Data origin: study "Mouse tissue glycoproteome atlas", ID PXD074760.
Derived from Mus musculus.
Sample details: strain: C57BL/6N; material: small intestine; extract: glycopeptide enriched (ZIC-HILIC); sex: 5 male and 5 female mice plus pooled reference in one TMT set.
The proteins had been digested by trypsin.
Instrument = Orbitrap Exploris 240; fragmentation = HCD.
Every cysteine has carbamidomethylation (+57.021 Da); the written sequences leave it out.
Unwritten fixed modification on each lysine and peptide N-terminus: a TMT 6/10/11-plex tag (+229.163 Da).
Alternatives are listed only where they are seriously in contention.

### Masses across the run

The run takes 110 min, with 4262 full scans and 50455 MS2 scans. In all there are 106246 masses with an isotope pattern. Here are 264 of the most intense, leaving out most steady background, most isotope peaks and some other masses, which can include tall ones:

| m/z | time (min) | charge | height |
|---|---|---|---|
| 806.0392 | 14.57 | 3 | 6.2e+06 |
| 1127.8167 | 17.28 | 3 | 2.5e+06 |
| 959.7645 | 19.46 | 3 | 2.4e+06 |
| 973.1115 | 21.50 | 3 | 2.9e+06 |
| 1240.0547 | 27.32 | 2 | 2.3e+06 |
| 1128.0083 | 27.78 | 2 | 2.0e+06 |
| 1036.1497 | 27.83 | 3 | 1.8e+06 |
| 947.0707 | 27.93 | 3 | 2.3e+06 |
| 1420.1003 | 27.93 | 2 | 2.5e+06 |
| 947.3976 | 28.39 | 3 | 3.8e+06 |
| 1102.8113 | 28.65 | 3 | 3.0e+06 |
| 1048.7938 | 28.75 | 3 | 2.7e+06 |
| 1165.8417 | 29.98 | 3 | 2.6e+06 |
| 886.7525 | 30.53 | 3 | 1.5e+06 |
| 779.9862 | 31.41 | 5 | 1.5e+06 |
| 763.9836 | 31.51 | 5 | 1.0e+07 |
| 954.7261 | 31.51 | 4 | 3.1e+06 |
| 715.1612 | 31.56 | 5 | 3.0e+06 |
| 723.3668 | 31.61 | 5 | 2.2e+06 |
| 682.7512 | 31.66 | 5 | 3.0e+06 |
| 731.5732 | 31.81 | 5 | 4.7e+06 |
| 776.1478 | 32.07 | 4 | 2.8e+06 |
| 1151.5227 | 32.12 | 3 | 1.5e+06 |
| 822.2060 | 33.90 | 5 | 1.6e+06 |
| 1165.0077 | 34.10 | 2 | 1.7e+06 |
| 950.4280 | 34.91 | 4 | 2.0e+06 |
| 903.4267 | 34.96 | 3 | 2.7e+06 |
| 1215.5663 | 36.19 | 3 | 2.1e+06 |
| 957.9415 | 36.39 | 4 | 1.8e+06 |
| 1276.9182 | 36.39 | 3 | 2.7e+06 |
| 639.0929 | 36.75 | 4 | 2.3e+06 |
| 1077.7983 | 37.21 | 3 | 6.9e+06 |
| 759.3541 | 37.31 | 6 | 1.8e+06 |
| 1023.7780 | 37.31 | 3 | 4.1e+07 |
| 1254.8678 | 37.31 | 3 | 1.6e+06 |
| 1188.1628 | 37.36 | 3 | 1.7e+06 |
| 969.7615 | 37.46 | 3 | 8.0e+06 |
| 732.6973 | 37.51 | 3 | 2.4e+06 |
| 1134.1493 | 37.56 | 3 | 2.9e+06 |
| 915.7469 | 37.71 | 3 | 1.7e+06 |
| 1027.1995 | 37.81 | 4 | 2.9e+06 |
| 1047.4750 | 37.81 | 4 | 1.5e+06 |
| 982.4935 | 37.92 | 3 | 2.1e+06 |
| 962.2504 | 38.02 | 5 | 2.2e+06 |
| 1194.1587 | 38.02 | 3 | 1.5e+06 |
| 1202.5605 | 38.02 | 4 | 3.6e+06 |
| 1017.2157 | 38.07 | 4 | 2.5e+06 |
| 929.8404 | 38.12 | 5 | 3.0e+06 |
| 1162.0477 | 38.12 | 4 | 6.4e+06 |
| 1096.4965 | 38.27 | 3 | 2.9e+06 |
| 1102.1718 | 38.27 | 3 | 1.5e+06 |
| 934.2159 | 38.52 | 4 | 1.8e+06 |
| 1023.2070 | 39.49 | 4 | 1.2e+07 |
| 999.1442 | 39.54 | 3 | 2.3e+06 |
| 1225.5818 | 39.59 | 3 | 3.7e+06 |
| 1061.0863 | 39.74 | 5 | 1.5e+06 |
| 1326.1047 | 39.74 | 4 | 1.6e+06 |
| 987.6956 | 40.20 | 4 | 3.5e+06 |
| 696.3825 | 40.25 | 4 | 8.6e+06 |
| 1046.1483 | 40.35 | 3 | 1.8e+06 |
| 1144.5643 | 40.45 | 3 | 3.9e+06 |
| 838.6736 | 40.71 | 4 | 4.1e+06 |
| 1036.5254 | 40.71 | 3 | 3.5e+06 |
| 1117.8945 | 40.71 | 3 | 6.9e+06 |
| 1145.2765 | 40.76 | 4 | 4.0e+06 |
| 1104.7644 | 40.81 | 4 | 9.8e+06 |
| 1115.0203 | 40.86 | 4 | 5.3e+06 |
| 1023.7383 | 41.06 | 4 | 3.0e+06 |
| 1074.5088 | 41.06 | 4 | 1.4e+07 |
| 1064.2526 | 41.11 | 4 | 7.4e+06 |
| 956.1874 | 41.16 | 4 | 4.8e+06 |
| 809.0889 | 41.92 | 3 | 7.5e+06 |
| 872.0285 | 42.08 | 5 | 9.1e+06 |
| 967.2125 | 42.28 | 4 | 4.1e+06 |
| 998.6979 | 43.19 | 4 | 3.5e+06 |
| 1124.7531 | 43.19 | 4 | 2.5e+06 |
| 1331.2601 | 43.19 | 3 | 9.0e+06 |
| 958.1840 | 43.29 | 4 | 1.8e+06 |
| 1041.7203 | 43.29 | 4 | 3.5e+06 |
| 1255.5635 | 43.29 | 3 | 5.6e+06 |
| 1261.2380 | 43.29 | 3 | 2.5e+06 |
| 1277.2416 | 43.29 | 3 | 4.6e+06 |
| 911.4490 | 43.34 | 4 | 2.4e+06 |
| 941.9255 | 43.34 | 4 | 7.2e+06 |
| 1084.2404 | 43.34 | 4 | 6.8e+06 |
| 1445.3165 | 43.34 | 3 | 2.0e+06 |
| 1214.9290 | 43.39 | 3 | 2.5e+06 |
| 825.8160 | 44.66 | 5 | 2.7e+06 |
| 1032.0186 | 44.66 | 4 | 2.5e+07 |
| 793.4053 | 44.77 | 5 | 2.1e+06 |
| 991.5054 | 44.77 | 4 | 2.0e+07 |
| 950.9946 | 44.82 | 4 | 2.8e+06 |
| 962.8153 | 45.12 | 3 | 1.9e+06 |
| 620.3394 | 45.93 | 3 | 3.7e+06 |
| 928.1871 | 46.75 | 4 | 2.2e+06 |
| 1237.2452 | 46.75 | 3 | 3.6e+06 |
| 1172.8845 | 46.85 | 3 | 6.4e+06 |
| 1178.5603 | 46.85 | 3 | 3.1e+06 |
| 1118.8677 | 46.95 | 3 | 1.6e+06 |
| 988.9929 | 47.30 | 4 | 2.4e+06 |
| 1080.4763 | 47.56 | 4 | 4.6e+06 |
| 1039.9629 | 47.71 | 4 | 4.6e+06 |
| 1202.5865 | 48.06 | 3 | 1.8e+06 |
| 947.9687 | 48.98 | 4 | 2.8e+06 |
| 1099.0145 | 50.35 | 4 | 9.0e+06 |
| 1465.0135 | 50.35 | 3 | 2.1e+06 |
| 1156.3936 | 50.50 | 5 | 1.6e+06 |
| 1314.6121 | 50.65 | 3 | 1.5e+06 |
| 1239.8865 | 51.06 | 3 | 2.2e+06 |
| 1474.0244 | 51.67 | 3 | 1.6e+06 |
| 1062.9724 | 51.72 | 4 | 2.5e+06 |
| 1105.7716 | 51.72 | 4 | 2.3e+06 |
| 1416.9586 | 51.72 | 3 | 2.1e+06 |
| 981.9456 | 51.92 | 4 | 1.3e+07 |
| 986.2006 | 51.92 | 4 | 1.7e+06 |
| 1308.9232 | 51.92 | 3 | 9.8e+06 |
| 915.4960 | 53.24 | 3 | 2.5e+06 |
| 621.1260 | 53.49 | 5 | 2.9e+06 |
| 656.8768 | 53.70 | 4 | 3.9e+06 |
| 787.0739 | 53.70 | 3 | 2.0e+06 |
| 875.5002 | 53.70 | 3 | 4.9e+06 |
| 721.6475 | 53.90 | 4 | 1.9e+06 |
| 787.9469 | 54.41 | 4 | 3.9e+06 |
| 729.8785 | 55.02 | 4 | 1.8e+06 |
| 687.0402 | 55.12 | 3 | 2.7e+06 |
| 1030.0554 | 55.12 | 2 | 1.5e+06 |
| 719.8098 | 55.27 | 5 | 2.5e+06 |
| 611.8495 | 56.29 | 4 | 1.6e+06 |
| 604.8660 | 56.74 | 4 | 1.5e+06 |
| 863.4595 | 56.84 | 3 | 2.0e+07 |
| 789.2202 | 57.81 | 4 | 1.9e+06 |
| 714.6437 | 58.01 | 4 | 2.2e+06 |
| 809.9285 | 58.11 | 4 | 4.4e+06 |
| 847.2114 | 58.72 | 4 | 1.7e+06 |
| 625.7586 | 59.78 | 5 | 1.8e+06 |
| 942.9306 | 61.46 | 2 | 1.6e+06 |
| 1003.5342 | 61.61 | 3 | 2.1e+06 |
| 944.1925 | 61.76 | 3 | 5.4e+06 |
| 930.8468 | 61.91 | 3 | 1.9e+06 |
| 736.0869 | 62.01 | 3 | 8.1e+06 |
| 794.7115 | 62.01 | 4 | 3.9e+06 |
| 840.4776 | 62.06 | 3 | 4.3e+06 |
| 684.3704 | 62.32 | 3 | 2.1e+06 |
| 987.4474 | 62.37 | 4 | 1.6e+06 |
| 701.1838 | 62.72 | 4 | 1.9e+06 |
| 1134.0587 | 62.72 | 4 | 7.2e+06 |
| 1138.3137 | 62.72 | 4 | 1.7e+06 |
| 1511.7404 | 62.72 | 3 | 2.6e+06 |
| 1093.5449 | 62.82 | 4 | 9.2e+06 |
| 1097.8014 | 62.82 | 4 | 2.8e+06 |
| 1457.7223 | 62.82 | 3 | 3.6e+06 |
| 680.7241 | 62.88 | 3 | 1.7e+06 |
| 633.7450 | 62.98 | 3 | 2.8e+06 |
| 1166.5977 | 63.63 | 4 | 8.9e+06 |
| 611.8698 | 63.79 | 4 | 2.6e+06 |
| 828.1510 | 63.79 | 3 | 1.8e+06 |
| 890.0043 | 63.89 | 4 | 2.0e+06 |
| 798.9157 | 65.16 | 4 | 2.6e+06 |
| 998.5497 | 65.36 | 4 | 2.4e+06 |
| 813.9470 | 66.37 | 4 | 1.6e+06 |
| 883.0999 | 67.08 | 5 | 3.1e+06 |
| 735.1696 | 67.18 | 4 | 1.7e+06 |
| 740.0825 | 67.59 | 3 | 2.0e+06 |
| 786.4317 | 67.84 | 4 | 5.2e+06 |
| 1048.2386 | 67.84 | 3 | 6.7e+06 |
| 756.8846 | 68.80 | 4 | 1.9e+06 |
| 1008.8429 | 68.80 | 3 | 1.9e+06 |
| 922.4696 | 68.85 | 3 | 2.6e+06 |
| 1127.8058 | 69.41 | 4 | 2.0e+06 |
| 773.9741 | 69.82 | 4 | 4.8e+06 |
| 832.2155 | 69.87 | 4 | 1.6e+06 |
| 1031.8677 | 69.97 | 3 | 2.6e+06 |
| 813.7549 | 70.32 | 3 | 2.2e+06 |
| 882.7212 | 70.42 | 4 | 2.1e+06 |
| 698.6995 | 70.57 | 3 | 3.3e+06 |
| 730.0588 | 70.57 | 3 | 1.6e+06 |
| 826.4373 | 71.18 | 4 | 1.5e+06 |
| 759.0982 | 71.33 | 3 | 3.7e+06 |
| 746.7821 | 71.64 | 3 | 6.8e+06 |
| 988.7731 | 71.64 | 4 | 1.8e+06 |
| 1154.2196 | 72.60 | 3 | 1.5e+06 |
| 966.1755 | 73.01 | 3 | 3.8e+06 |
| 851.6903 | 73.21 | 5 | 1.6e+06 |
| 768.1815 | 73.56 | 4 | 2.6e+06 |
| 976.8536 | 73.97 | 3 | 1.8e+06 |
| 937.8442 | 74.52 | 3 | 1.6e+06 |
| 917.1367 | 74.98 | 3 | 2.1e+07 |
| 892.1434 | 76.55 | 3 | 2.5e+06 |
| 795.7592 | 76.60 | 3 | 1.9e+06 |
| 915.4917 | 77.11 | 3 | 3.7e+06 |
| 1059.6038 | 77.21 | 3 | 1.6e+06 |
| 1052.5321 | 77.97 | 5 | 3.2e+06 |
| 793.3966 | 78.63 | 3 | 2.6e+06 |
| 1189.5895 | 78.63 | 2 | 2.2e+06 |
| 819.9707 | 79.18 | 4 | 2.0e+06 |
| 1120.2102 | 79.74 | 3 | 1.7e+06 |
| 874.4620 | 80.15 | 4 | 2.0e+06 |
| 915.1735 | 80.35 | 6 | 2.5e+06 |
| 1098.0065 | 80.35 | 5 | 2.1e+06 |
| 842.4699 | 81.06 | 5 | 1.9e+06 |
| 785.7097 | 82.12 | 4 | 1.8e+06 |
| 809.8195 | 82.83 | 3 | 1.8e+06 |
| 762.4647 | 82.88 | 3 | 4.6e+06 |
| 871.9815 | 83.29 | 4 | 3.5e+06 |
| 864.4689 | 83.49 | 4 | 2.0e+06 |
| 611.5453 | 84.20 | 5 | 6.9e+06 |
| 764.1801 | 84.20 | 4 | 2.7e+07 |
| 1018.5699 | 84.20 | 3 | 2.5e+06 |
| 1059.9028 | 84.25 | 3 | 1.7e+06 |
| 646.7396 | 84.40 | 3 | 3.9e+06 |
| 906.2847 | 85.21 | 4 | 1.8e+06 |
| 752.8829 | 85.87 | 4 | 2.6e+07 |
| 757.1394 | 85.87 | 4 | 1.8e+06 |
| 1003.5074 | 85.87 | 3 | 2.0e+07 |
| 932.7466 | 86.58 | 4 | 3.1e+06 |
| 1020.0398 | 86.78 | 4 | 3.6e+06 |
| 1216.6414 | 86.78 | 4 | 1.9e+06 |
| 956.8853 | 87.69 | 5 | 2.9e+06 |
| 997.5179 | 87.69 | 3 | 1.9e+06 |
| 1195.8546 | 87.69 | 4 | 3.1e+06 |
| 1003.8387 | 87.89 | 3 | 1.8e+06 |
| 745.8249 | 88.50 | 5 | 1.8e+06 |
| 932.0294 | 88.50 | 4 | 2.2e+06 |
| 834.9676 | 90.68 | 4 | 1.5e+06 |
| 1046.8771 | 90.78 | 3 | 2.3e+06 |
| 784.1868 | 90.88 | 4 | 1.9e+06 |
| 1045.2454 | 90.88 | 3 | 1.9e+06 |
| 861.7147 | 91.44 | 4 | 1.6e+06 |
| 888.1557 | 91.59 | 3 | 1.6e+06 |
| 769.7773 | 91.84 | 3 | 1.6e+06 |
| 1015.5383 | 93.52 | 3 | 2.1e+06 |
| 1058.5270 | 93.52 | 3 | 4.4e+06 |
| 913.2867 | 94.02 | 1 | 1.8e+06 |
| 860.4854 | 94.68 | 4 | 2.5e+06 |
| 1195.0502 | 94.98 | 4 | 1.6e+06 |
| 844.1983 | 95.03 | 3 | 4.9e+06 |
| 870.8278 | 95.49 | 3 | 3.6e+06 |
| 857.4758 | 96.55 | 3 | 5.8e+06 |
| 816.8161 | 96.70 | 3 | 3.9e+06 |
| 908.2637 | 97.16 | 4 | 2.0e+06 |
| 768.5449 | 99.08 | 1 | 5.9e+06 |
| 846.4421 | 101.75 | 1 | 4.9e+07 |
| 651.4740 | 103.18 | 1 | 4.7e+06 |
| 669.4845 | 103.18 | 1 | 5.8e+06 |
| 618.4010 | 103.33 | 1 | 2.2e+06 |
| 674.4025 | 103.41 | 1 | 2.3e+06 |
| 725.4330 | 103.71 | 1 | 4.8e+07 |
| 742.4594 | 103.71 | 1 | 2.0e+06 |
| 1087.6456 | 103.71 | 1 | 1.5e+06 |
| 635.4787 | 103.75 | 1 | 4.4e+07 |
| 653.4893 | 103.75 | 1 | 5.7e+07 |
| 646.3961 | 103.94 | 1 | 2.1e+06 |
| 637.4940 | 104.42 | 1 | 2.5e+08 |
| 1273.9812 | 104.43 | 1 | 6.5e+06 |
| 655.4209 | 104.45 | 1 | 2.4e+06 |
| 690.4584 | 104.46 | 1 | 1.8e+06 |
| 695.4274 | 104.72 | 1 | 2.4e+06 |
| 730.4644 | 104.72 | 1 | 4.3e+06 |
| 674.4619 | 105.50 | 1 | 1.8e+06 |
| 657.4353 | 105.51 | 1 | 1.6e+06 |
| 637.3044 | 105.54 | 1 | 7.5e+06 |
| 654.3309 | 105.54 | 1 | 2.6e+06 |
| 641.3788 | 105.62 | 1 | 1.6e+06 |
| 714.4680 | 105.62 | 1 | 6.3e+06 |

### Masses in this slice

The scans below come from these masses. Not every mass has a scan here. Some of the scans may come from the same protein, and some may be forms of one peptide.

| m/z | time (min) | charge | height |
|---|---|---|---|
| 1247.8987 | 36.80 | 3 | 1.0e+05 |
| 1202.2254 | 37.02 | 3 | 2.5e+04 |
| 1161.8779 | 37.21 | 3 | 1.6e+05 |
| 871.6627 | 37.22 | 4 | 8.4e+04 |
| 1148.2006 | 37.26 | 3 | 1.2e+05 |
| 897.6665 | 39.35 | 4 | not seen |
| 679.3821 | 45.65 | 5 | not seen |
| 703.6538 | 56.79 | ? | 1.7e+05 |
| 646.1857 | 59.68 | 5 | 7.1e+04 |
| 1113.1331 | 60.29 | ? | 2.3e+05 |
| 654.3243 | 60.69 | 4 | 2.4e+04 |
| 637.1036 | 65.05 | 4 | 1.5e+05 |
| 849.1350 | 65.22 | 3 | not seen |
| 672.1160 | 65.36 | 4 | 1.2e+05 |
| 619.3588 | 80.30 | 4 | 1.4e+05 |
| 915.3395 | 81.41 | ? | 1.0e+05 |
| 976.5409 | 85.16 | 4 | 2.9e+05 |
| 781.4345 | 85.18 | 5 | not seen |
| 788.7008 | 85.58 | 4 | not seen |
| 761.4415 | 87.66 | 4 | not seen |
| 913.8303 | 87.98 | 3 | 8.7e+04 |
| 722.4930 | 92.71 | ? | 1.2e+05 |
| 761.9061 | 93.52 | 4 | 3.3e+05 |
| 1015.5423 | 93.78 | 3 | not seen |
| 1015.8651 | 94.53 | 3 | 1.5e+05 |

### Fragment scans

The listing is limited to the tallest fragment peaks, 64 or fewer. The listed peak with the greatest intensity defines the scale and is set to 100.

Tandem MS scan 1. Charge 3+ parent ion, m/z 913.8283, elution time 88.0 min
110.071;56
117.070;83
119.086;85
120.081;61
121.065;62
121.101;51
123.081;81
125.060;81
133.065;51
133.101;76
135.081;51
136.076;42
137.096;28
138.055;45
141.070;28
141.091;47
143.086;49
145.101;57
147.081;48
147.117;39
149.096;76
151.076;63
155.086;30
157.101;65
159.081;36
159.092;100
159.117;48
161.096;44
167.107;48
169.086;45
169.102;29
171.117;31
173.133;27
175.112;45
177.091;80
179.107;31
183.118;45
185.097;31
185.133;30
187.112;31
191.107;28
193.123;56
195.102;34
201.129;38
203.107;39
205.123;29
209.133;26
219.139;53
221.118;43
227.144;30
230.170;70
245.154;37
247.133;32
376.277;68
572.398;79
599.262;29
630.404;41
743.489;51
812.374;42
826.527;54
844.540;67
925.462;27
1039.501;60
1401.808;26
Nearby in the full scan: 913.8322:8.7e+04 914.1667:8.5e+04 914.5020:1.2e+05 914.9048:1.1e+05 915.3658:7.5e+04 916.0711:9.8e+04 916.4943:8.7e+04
Best match: VISTLTISEIDWLNLNVYTCR
Confidence in the match: fairly confident
Source protein: Immunoglobulin heavy constant mu (Ighm, P01872)
What each peak is:
- 136.076: imm. Y
- 159.092: imm. W
- 230.170: whole tag
- 599.262: y4
- 630.404: b4
- 743.489: b5
- 812.374: y6
- 826.527: b6-H2O
- 844.540: b6
- 925.462: y7
- 1039.501: y8
- 1401.808: b11

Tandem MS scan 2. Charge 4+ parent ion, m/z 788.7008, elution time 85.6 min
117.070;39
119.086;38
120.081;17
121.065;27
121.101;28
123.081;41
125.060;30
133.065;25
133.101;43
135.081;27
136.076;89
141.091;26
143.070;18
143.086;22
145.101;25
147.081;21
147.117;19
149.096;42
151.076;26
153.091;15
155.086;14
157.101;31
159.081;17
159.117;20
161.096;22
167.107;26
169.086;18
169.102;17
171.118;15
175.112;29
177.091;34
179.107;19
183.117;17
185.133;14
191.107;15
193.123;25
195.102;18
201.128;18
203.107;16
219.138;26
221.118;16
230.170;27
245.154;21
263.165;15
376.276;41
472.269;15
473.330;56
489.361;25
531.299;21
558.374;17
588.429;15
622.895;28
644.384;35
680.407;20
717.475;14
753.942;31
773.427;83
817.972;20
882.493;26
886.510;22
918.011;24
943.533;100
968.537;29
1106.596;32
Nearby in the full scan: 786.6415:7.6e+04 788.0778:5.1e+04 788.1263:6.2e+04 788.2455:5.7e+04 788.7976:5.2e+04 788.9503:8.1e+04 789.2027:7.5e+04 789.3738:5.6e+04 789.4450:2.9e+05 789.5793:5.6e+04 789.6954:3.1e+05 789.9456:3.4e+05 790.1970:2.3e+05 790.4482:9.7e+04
Best match: GASIAHCPNSNLSLSSGLLNVLEVLK
Confidence in the match: tentative
Source protein: Guanine deaminase (Gda, Q9R111), if the peptide is right
What each peak is:
- 230.170: whole tag
- 376.276: y1
- 489.361: y2
- 588.429: y3
- 717.475: y4
Probably mixed in: ETAIELGYLTAEQFDEWVKPK, 4+, precursor 789.45. Ions: y2 473.330, b3 531.299, b4 644.384, b5 773.427, b6 886.510, b7 943.533, b8 1106.596

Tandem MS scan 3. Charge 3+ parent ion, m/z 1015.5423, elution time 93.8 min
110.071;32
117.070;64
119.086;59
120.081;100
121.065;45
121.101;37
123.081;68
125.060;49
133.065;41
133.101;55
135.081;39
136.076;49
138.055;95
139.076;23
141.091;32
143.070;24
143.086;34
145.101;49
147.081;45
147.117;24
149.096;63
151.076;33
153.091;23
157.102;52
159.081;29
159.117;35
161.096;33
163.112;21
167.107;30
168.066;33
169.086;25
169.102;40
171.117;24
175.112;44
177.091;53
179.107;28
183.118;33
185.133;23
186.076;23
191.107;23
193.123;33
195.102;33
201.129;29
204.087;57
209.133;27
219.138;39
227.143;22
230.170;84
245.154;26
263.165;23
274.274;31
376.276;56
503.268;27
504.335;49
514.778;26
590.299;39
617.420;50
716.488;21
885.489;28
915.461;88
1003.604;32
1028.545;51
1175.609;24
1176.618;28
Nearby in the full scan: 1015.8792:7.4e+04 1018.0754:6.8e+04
Best match: ASDSPIDLFYGDFVGDISEAVIQK
Confidence in the match: fairly confident
Source protein: Guanine deaminase (Gda, Q9R111)
What each peak is:
- 120.081: imm. F
- 136.076: imm. Y
- 230.170: whole tag
- 376.276: y1
- 503.268: b3
- 504.335: y2
- 590.299: b4
- 617.420: y3
- 716.488: y4
- 915.461: b7
- 1003.604: y7
- 1028.545: b8
- 1175.609: b9
- 1176.618: b9 13C

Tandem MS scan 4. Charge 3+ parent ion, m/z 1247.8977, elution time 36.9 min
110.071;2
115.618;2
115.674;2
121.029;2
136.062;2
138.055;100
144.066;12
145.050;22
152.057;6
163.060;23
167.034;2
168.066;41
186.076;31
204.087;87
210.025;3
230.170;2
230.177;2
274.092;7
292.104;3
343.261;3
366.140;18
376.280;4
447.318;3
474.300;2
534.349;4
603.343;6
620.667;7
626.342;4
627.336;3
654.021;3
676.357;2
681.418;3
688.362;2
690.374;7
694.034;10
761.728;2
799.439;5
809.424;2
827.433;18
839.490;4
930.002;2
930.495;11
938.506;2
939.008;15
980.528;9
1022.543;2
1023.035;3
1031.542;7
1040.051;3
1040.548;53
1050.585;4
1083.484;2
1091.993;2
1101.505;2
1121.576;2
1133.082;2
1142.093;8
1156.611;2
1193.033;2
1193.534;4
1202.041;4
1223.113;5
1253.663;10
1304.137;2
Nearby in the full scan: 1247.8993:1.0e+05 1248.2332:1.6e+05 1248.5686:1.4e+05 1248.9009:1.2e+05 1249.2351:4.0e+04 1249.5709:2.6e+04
Best match: IMESHPNGTFSAK plus an N-glycan near 1865 Da; its composition is open
Confidence in the match: fairly confident
Source protein: Immunoglobulin heavy constant mu (Ighm, P01872)
What each peak is:
- 110.071: imm. H
- 138.055: HexNAc fragment
- 144.066: HexNAc fragment
- 168.066: HexNAc-2H2O
- 186.076: HexNAc-H2O
- 204.087: HexNAc
- 230.170: whole tag
- 366.140: HexHexNAc
- 376.280: y1
- 447.318: y2
- 474.300: b2
- 534.349: y3
- 603.343: b3
- 626.342: Y0+++
- 681.418: y4
- 690.374: b4
- 694.034: Y1+++
- 761.728: Y2+++
- 799.439: a5
- 809.424: b5-H2O
- 827.433: b5
- 839.490: y6
- 939.008: Y0++
- 1040.548: Y1++
- 1050.585: y8
- 1142.093: Y2++
- 1223.113: Y3++
- 1304.137: Y4++

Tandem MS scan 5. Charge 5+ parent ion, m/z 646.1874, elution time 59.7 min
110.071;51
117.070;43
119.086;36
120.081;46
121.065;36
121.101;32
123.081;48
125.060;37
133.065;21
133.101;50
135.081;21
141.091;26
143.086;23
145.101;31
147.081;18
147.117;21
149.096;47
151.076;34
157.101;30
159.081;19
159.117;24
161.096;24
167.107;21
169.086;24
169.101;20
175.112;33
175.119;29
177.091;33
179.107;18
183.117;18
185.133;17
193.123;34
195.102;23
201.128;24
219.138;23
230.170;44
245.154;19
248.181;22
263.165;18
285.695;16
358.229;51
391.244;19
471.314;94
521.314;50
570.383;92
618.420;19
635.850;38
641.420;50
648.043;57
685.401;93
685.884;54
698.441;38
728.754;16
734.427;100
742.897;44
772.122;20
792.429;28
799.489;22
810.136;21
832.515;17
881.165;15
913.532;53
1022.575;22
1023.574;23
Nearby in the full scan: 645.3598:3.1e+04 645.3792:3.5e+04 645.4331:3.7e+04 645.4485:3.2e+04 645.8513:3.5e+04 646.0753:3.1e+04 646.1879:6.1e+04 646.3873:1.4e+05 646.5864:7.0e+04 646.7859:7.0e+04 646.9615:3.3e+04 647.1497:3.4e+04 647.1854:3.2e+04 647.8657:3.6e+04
Best match: QIVAGTNLFIKVDVGGDKCVHLR
Confidence in the match: confident
Source protein: Cystatin-B (Cstb, Q62426)
What each peak is:
- 110.071: imm. H
- 120.081: imm. F
- 175.119: y1
- 230.170: whole tag
- 358.229: b1
- 471.314: b2
- 521.314: y6++
- 570.383: b3
- 618.420: int FIK
- 635.850: y9++
- 641.420: b4
- 685.401: y14+++
- 698.441: b5
- 734.427: y15+++
- 742.897: y11++
- 772.122: y16+++
- 792.429: y12++
- 799.489: b6
- 810.136: y17+++
- 913.532: b7

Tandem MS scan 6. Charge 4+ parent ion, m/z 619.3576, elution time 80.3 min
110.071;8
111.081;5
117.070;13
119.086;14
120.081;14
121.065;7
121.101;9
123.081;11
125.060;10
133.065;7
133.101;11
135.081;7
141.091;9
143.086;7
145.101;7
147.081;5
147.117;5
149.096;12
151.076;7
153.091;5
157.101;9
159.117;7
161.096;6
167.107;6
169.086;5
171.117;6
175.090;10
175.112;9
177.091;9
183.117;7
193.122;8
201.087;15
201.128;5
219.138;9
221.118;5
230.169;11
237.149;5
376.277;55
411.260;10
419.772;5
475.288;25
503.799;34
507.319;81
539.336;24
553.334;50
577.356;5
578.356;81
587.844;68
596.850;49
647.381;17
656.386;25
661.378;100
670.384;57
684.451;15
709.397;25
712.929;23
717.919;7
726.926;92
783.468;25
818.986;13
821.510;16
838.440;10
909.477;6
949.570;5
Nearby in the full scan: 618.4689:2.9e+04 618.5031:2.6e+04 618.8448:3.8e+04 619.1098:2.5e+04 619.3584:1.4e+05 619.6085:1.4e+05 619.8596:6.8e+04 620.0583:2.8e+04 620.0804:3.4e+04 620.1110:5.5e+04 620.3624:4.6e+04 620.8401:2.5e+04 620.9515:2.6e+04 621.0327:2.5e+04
Best match: LLVEHQGVSFLLAEMAMK
Confidence in the match: confident
Source protein: Medium-chain specific acyl-CoA dehydrogenase, mitochondrial (Acadm, P45952)
What each peak is:
- 110.071: imm. H
- 120.081: imm. F
- 201.087: int AE
- 230.169: whole tag
- 376.277: y1
- 411.260: b5++
- 475.288: b6++
- 503.799: b7++
- 507.319: y2
- 553.334: b8++
- 578.356: y3
- 587.844: b9-H2O++
- 596.850: b9++
- 661.378: b10-H2O++
- 670.384: b10++
- 684.451: b4
- 709.397: y4
- 717.919: b11-H2O++
- 726.926: b11++
- 783.468: b12++
- 818.986: b13++
- 821.510: b5
- 838.440: y5
- 909.477: y6
- 949.570: b6

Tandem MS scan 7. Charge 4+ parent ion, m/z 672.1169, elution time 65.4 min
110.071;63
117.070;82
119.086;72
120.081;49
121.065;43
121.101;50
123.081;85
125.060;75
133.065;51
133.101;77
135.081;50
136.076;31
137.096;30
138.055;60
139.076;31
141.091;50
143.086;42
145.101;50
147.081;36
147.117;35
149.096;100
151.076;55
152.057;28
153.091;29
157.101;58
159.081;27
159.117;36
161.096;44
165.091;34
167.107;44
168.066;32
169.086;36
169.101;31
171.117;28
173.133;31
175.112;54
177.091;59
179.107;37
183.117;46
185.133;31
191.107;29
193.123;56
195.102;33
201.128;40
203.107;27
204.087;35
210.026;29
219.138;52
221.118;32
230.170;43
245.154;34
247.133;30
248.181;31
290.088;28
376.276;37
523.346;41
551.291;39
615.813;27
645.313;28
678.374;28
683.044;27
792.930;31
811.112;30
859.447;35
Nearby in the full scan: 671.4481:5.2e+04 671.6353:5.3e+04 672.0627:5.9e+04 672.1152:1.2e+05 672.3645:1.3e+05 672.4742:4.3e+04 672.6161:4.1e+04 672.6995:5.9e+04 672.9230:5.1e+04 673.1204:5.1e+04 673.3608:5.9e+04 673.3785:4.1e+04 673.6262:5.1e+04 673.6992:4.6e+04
Best match: RAGELTEDEVERVITIMQNPR
Confidence in the match: tentative
Source protein: Small ribosomal subunit protein uS13 (Rps18, P62270), if the peptide is right
What each peak is:
- 230.170: whole tag
- 551.291: b8++
- 615.813: b9++
- 645.313: y5
- 792.930: y13++
- 859.447: y7

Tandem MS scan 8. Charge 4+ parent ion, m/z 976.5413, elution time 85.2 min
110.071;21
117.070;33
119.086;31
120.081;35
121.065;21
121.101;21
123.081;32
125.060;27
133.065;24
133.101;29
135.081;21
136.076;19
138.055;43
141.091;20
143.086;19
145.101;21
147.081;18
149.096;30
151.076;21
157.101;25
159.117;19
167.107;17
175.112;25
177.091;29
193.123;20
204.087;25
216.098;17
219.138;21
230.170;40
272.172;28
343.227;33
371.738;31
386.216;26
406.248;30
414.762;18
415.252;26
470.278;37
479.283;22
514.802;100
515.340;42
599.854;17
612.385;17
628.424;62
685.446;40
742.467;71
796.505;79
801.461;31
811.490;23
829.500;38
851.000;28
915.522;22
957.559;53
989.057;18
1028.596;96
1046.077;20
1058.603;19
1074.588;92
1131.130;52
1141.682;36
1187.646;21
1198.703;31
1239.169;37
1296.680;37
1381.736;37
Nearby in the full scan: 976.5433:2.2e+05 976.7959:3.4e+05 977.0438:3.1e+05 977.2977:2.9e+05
Best match: LATLGGSQALGLDSEIGNFEVGKEFDALLINPR
Confidence in the match: confident
Source protein: Guanine deaminase (Gda, Q9R111)
What each peak is:
- 120.081: imm. F
- 216.098: int SQ
- 230.170: whole tag
- 272.172: y2
- 386.216: y3
- 515.340: b3
- 612.385: y5
- 628.424: b4
- 685.446: b5
- 742.467: b6
- 796.505: y7
- 801.461: y12++
- 811.490: b7-H2O
- 829.500: b7
- 851.000: y13++
- 915.522: y14++
- 957.559: b8
- 989.057: y15++
- 1028.596: b9
- 1046.077: y16++
- 1058.603: y9
- 1074.588: y17++
- 1131.130: y18++
- 1141.682: b10
- 1187.646: y10
- 1198.703: b11
- 1239.169: y20++
- 1296.680: y21++
- 1381.736: y23++

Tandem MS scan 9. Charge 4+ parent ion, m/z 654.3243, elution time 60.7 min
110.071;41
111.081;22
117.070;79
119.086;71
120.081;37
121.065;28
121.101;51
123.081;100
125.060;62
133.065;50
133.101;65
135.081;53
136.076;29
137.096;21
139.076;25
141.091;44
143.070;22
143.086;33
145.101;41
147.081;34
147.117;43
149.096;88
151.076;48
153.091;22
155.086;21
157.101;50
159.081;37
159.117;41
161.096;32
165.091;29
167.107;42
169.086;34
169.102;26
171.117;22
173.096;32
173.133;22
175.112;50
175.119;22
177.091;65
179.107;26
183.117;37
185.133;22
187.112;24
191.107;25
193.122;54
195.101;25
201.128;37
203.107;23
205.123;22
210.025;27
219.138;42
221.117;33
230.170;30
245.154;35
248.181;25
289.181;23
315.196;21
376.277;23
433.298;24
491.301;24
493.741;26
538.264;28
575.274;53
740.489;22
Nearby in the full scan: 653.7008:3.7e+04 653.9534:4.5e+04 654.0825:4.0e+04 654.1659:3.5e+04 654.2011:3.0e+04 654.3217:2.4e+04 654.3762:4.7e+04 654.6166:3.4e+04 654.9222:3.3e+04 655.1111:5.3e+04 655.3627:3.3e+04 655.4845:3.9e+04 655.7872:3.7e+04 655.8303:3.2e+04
Best match: TVMAHGCYLSEEELNIFSER
Confidence in the match: tentative
Source protein: Guanine deaminase (Gda, Q9R111), if the peptide is right
What each peak is:
- 110.071: imm. H
- 120.081: imm. F
- 136.076: imm. Y
- 175.119: y1
- 230.170: whole tag
- 493.741: b7++
- 538.264: y4
- 575.274: b8++

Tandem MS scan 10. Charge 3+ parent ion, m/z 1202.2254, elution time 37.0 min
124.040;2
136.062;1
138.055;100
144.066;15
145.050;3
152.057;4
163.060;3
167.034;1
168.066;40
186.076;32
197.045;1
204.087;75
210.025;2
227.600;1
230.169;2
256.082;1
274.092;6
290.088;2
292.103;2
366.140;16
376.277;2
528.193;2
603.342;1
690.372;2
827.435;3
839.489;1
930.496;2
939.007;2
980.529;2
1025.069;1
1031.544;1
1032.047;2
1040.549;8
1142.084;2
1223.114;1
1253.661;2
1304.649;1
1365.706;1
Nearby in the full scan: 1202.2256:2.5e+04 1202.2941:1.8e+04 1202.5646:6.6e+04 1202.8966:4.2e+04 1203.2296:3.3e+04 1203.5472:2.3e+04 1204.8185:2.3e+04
Best match: IMESHPNGTFSAK, glycosylated (about 1728 Da of glycan, composition uncertain)
Confidence in the match: fairly confident
Source protein: Immunoglobulin heavy constant mu (Ighm, P01872)
What each peak is:
- 138.055: HexNAc fragment
- 144.066: HexNAc fragment
- 168.066: HexNAc-2H2O
- 186.076: HexNAc-H2O
- 204.087: HexNAc
- 366.140: HexHexNAc
- 376.277: y1
- 528.193: Hex2HexNAc
- 603.342: b3
- 690.372: b4
- 827.435: b5
- 839.489: y6
- 939.007: Y0++
- 1040.549: Y1++
- 1142.084: Y2++
- 1223.114: Y3++

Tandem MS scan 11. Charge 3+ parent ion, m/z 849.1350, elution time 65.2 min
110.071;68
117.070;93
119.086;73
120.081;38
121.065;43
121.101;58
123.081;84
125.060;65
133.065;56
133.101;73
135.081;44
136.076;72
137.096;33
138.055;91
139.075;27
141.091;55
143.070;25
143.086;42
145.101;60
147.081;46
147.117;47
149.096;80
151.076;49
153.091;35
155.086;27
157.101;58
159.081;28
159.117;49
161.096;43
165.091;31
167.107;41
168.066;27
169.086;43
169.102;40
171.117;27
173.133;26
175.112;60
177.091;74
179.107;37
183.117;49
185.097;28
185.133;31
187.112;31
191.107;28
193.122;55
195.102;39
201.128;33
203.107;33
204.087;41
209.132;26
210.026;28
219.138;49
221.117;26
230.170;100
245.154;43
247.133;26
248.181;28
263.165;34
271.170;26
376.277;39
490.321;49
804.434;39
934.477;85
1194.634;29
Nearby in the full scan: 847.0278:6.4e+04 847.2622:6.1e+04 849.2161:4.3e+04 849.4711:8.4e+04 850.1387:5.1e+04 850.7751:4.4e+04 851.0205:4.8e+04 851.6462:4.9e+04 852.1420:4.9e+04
Best match: FLYLGDDRNIEEVYVGGK
Confidence in the match: tentative
Source protein: Guanine deaminase (Gda, Q9R111), if the peptide is right
What each peak is:
- 120.081: imm. F
- 136.076: imm. Y
- 230.170: whole tag
- 376.277: y1
- 490.321: b2
- 804.434: y12++

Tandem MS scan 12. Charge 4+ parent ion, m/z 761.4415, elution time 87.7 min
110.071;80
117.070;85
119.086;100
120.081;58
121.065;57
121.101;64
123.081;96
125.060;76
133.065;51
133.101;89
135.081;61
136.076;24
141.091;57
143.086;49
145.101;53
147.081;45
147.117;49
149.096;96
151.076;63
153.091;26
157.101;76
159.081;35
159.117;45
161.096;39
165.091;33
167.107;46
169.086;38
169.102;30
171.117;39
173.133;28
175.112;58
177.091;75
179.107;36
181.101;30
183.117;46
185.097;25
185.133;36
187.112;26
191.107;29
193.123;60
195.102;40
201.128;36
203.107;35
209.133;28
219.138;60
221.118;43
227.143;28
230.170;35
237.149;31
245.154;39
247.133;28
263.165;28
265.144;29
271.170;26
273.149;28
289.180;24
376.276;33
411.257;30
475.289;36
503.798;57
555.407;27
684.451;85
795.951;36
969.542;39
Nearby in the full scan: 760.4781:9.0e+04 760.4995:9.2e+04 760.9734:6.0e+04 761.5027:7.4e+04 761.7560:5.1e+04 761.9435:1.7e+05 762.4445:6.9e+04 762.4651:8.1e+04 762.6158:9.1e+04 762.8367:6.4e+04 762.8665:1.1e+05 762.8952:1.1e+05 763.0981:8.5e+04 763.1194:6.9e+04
Against scan 6, the neutral mass is about 568.34 Da heavier. Shared peaks include that scan's b4, b5++, b6++ and b7++.
Best match: LLVEHQGVSFLLAEMAMKVELAR
Confidence in the match: fairly confident
Source protein: Medium-chain specific acyl-CoA dehydrogenase, mitochondrial (Acadm, P45952)
What each peak is:
- 110.071: imm. H
- 120.081: imm. F
- 230.170: whole tag
- 411.257: b5++
- 475.289: b6++
- 503.798: b7++
- 555.407: b3
- 684.451: b4
- 795.951: y12++
- 969.542: y15++

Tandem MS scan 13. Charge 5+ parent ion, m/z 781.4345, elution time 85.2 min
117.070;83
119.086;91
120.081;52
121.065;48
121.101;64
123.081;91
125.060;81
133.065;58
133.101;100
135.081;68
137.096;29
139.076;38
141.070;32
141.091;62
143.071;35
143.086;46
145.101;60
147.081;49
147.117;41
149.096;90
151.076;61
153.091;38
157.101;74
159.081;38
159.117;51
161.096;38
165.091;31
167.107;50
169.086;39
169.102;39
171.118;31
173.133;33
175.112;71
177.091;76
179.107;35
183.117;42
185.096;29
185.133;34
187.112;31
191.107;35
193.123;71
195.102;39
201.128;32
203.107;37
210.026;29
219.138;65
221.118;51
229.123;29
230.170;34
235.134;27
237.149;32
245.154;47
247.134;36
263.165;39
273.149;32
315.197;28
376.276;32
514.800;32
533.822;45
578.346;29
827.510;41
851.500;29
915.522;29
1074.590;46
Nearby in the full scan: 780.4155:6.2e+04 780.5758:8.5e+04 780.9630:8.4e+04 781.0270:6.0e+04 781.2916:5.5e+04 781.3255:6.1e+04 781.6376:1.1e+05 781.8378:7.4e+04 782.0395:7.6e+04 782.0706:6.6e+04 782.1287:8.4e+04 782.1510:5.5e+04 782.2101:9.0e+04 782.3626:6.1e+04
Best match: LATLGGSQALGLDSEIGNFEVGKEFDALLINPR
Confidence in the match: tentative
Source protein: Guanine deaminase (Gda, Q9R111), if the peptide is right
What each peak is:
- 120.081: imm. F
- 185.096: y3-NH3++
- 230.170: whole tag
- 915.522: y14++
- 1074.590: y17++

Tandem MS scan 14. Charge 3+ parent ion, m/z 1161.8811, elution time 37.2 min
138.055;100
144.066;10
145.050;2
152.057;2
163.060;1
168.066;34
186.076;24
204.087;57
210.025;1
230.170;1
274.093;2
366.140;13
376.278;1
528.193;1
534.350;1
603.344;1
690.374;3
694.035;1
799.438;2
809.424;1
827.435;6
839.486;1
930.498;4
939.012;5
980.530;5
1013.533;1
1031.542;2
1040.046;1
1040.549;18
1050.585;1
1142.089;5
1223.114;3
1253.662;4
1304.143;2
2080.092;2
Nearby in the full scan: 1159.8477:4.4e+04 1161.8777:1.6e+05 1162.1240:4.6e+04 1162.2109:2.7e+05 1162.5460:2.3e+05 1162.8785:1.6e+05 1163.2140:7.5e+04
Best match: IMESHPNGTFSAK carrying about 1607 Da of N-glycan of unsettled composition
Confidence in the match: fairly confident
Source protein: Immunoglobulin heavy constant mu (Ighm, P01872)
What each peak is:
- 138.055: HexNAc fragment
- 144.066: HexNAc fragment
- 168.066: HexNAc-2H2O
- 186.076: HexNAc-H2O
- 204.087: HexNAc
- 230.170: whole tag
- 366.140: HexHexNAc
- 376.278: y1
- 528.193: Hex2HexNAc
- 534.350: y3
- 603.344: b3
- 690.374: b4
- 694.035: Y1+++
- 799.438: a5
- 809.424: b5-H2O
- 827.435: b5
- 839.486: y6
- 939.012: Y0++
- 1040.549: Y1++
- 1050.585: y8
- 1142.089: Y2++
- 1223.114: Y3++
- 1304.143: Y4++
- 2080.092: Y1

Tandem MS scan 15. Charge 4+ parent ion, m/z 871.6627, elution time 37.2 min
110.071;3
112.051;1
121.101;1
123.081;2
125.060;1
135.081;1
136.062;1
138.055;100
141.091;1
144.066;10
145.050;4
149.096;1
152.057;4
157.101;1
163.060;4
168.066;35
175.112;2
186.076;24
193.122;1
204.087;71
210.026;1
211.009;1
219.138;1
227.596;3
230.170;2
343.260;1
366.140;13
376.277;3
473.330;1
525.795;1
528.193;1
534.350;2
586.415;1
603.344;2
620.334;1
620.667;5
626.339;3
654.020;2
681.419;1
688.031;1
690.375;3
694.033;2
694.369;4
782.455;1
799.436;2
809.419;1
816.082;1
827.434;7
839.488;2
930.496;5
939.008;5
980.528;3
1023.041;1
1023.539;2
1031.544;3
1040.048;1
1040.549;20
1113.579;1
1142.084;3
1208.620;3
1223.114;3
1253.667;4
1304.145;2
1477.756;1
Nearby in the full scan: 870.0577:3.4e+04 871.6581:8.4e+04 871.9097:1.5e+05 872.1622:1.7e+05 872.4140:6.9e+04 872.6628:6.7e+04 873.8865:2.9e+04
Best match: IMESHPNGTFSAK plus an N-glycan near 1607 Da; its composition is open
Confidence in the match: fairly confident
Source protein: Immunoglobulin heavy constant mu (Ighm, P01872)
What each peak is:
- 110.071: imm. H
- 138.055: HexNAc fragment
- 144.066: HexNAc fragment
- 168.066: HexNAc-2H2O
- 186.076: HexNAc-H2O
- 204.087: HexNAc
- 230.170: whole tag
- 343.260: b1
- 366.140: HexHexNAc
- 376.277: y1
- 525.795: y8++
- 528.193: Hex2HexNAc
- 534.350: y3
- 603.344: b3
- 626.339: Y0+++
- 681.419: y4
- 690.375: b4
- 694.033: Y1+++
- 694.369: Y1+++ 13C
- 782.455: y5
- 799.436: a5
- 809.419: b5-H2O
- 827.434: b5
- 839.488: y6
- 939.008: Y0++
- 1040.549: Y1++
- 1113.579: Y1+Fuc++
- 1142.084: Y2++
- 1223.114: Y3++
- 1304.145: Y4++

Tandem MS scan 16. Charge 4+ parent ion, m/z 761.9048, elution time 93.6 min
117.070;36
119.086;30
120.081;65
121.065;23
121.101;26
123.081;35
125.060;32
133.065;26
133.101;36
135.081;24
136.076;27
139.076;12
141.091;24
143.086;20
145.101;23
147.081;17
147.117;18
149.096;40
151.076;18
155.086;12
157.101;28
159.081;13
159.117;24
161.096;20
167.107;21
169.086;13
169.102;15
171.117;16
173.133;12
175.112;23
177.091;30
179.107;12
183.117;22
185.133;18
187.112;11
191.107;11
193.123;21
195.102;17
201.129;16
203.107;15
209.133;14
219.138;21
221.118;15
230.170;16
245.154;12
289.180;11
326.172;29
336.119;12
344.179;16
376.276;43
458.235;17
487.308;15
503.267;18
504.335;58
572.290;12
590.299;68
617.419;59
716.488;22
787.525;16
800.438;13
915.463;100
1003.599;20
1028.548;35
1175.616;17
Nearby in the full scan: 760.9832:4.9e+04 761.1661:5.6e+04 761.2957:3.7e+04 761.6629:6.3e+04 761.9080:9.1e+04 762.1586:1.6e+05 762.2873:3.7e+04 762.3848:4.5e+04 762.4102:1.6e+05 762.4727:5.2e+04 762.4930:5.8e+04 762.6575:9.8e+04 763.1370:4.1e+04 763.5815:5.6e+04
Same neutral mass as scan 3, at another charge and at about the same time. Shared peaks include scan 3's b7, b8, b9, y1, y2, y3, y4 and y7.
Best match: ASDSPIDLFYGDFVGDISEAVIQK
Confidence in the match: confident
Source protein: Guanine deaminase (Gda, Q9R111)
What each peak is:
- 120.081: imm. F
- 136.076: imm. Y
- 230.170: whole tag
- 326.172: int PID
- 336.119: int YGD
- 376.276: y1
- 487.308: y2-NH3
- 503.267: b3
- 504.335: y2
- 572.290: b4-H2O
- 590.299: b4
- 617.419: y3
- 716.488: y4
- 787.525: y5
- 800.438: b6
- 915.463: b7
- 1003.599: y7
- 1028.548: b8
- 1175.616: b9

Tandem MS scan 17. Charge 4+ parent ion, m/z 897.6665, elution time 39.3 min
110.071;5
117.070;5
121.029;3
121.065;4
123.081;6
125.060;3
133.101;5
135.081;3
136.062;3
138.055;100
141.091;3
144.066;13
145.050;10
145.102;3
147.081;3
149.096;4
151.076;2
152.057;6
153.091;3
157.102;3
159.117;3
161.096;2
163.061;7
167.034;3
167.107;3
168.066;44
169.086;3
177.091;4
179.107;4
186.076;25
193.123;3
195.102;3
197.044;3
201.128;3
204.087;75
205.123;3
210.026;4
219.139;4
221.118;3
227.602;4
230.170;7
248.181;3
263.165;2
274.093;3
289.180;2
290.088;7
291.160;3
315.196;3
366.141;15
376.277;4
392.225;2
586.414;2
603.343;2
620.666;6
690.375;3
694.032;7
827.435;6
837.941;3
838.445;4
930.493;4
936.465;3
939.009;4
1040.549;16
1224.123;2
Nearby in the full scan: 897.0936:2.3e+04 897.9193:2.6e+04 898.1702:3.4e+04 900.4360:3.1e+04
Best match: IMESHPNGTFSAK carrying about 1711 Da of N-glycan of unsettled composition
Confidence in the match: fairly confident
Source protein: Immunoglobulin heavy constant mu (Ighm, P01872)
What each peak is:
- 110.071: imm. H
- 138.055: HexNAc fragment
- 144.066: HexNAc fragment
- 168.066: HexNAc-2H2O
- 186.076: HexNAc-H2O
- 204.087: HexNAc
- 230.170: whole tag
- 274.093: NeuAc-H2O
- 366.141: HexHexNAc
- 376.277: y1
- 603.343: b3
- 690.375: b4
- 694.032: Y1+++
- 827.435: b5
- 939.009: Y0++
- 1040.549: Y1++

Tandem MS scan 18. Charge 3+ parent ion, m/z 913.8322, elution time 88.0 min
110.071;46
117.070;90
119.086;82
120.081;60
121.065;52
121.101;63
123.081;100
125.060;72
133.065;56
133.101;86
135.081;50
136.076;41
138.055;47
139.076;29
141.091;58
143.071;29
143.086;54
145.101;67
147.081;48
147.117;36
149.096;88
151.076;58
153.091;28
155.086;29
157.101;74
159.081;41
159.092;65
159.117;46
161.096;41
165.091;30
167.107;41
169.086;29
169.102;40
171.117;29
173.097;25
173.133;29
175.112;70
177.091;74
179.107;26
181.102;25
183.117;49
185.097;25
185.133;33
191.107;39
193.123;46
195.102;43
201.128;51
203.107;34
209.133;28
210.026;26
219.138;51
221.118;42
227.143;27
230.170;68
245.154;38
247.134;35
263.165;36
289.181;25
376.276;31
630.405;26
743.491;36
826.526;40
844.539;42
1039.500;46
Same precursor as scan 1 and at about the same time. Recurring here: scan 1's b4, b5, b6 and y8.
Best match: VISTLTISEIDWLNLNVYTCR
Confidence in the match: tentative
Source protein: Immunoglobulin heavy constant mu (Ighm, P01872), if the peptide is right
What each peak is:
- 136.076: imm. Y
- 159.092: imm. W
- 230.170: whole tag
- 630.405: b4
- 743.491: b5
- 826.526: b6-H2O
- 844.539: b6
- 1039.500: y8

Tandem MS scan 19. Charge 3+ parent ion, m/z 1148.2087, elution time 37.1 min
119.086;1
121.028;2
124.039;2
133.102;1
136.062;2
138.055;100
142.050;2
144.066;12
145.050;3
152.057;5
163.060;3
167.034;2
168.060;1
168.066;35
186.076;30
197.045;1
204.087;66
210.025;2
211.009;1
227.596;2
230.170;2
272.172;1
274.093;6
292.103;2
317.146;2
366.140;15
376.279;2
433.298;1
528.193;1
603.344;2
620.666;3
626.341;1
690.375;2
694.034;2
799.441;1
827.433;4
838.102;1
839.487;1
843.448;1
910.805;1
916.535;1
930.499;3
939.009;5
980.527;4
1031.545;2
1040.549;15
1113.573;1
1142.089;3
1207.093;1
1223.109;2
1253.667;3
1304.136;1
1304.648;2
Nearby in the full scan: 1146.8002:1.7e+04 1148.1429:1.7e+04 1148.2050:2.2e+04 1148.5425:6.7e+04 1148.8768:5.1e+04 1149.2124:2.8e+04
Best match: IMESHPNGTFSAK carrying about 1566 Da of N-glycan of unsettled composition
Confidence in the match: fairly confident
Source protein: Immunoglobulin heavy constant mu (Ighm, P01872)
What each peak is:
- 138.055: HexNAc fragment
- 144.066: HexNAc fragment
- 168.066: HexNAc-2H2O
- 186.076: HexNAc-H2O
- 204.087: HexNAc
- 230.170: whole tag
- 366.140: HexHexNAc
- 376.279: y1
- 528.193: Hex2HexNAc
- 603.344: b3
- 626.341: Y0+++
- 690.375: b4
- 694.034: Y1+++
- 799.441: a5
- 827.433: b5
- 839.487: y6
- 939.009: Y0++
- 1040.549: Y1++
- 1113.573: Y1+Fuc++
- 1142.089: Y2++
- 1223.109: Y3++
- 1304.136: Y4++
- 1304.648: Y4++ 13C

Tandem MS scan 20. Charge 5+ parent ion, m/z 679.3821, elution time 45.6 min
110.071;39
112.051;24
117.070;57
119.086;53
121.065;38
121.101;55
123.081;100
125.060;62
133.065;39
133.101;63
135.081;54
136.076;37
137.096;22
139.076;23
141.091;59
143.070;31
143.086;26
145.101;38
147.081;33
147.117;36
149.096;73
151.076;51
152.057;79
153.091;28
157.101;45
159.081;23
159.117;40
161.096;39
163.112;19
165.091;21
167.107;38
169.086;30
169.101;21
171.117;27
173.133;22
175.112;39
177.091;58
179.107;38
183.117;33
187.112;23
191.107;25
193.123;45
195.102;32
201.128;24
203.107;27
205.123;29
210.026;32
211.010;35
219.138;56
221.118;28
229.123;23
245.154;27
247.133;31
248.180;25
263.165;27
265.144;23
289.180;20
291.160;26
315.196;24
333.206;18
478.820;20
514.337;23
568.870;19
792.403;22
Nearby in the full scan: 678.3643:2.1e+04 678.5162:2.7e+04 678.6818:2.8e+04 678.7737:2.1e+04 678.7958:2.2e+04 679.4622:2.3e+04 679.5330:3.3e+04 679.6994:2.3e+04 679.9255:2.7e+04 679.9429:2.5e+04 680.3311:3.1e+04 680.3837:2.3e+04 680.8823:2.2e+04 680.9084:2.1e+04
Best match: KLGAQAHPFVVDCSQREEIYSAAK selected as M+1
Confidence in the match: doubtful
Close rivals: GRQEVLQDKPLSQGDRGEGATQLAPQR - doubtful
Source protein: Estradiol 17-beta-dehydrogenase 11 (Hsd17b11, Q9EQ06), if the peptide is right
What each peak is (top candidate):
- 110.071: imm. H
- 136.076: imm. Y
- 478.820: b5++
- 514.337: b6++

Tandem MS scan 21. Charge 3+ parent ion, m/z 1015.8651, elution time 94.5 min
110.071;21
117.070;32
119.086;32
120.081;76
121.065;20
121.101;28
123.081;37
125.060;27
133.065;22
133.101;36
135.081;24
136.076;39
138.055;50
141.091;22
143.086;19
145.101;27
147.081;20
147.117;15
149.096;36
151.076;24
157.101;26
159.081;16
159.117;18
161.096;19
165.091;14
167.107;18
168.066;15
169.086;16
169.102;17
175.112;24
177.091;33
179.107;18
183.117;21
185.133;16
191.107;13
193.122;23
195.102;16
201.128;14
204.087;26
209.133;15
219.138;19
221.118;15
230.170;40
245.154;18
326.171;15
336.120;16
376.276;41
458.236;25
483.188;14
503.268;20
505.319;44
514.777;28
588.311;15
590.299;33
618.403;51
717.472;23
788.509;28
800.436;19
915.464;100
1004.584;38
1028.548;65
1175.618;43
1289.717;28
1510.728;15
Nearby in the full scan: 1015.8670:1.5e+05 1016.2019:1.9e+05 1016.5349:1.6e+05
Against scan 3, the neutral mass is about 0.97 Da heavier. The peaks in common include that scan's b3, b4, b7, b8, b9 and y1. Shifted by that mass: scan 3's y3 to 618.403, y4 to 717.472, y7 to 1004.584.
Best match: ASDSPIDLFYGDFVGDISEAVIQ(deam)K
Confidence in the match: confident
Source protein: Guanine deaminase (Gda, Q9R111)
What each peak is:
- 120.081: imm. F
- 136.076: imm. Y
- 230.170: whole tag
- 326.171: int PID
- 336.120: int YGD
- 376.276: y1
- 483.188: int FYGD
- 503.268: b3
- 505.319: y2
- 590.299: b4
- 618.403: y3
- 717.472: y4
- 788.509: y5
- 800.436: b6
- 915.464: b7
- 1004.584: y7
- 1028.548: b8
- 1175.618: b9
- 1289.717: y10
- 1510.728: b12

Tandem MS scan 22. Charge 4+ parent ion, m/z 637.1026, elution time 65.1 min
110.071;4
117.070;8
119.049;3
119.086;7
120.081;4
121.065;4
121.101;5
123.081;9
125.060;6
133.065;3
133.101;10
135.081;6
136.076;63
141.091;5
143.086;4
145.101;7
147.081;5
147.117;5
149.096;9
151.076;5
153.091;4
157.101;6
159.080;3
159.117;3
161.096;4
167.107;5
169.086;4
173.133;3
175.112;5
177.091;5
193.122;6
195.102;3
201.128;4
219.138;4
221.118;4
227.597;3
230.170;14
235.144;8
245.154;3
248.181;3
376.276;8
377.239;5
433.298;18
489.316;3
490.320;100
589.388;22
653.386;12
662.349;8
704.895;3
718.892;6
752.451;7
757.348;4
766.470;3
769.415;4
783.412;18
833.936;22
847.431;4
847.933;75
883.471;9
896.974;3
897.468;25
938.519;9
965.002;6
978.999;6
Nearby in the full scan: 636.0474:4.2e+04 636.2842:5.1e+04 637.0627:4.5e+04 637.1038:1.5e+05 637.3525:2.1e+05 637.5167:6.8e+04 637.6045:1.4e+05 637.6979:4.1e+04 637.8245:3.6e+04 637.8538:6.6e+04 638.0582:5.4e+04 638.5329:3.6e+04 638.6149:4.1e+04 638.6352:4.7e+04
Best match: FLYLGDDRNIEEVYVGGK
Confidence in the match: confident
Source protein: Guanine deaminase (Gda, Q9R111)
What each peak is:
- 120.081: imm. F
- 136.076: imm. Y
- 230.170: whole tag
- 376.276: y1
- 377.239: b1
- 433.298: y2
- 490.320: b2
- 589.388: y4
- 653.386: b3
- 662.349: b9++
- 718.892: b10++
- 752.451: y5
- 766.470: b4
- 783.412: b11++
- 847.933: b12++
- 897.468: b13++
- 938.519: b6
- 978.999: b14++

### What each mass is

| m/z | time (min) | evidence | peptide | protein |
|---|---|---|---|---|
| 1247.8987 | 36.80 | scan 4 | IMESHPNGTFSAK, glycosylated (about 1865 Da of glycan, composition uncertain) | Ighm |
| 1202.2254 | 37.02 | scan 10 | IMESHPNGTFSAK, glycosylated (about 1728 Da of glycan, composition uncertain) | Ighm |
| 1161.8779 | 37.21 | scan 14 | IMESHPNGTFSAK, glycosylated (about 1607 Da of glycan, composition uncertain) | Ighm |
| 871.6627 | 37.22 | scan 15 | IMESHPNGTFSAK carrying about 1607 Da of N-glycan of unsettled composition | Ighm |
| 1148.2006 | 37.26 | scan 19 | IMESHPNGTFSAK plus an N-glycan near 1566 Da; its composition is open | Ighm |
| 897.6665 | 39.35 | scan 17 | IMESHPNGTFSAK carrying about 1711 Da of N-glycan of unsettled composition | Ighm |
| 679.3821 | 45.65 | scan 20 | KLGAQAHPFVVDCSQREEIYSAAK selected as M+1 (only a guess) | Hsd17b11, if the peptide is right |
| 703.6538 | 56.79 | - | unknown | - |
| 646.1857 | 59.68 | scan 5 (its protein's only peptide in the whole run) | QIVAGTNLFIKVDVGGDKCVHLR | Cstb (rests on one peptide) |
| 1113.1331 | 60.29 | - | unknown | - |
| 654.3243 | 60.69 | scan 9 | TVMAHGCYLSEEELNIFSER (uncertain) | Gda, if the peptide is right |
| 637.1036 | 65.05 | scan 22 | FLYLGDDRNIEEVYVGGK | Gda |
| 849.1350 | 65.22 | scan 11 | FLYLGDDRNIEEVYVGGK (uncertain) | Gda, if the peptide is right |
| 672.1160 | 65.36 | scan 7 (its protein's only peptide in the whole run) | RAGELTEDEVERVITIMQNPR (uncertain) | Rps18, if the peptide is right (rests on one peptide) |
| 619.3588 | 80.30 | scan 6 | LLVEHQGVSFLLAEMAMK | Acadm |
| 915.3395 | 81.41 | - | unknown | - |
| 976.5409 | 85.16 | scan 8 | LATLGGSQALGLDSEIGNFEVGKEFDALLINPR | Gda |
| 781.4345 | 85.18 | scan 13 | LATLGGSQALGLDSEIGNFEVGKEFDALLINPR (uncertain) | Gda, if the peptide is right |
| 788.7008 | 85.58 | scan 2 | GASIAHCPNSNLSLSSGLLNVLEVLK (uncertain) | Gda, if the peptide is right |
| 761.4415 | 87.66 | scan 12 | LLVEHQGVSFLLAEMAMKVELAR | Acadm |
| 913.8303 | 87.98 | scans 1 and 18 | VISTLTISEIDWLNLNVYTCR | Ighm |
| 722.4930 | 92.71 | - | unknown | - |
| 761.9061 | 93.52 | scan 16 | ASDSPIDLFYGDFVGDISEAVIQK | Gda |
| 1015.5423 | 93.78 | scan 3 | ASDSPIDLFYGDFVGDISEAVIQK | Gda |
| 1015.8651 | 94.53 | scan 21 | ASDSPIDLFYGDFVGDISEAVIQ(deam)K | Gda |

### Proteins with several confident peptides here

- Scans 1, 4, 10, 14, 15, 17 and 19: 2 peptides of Immunoglobulin heavy constant mu (Ighm, P01872). These scans cover residues 179-199 and 274-286 of its 454 residues. Scan 18 may belong here too.
- Scans 3, 8, 16, 21 and 22: 3 peptides of Guanine deaminase (Gda, Q9R111). These scans cover residues 371-445 of its 454 residues. Scans 2, 9, 11 and 13 may belong here too.
- Scans 6 and 12: 2 peptides of Medium-chain specific acyl-CoA dehydrogenase, mitochondrial (Acadm, P45952). These scans cover residues 312-334 of its 421 residues.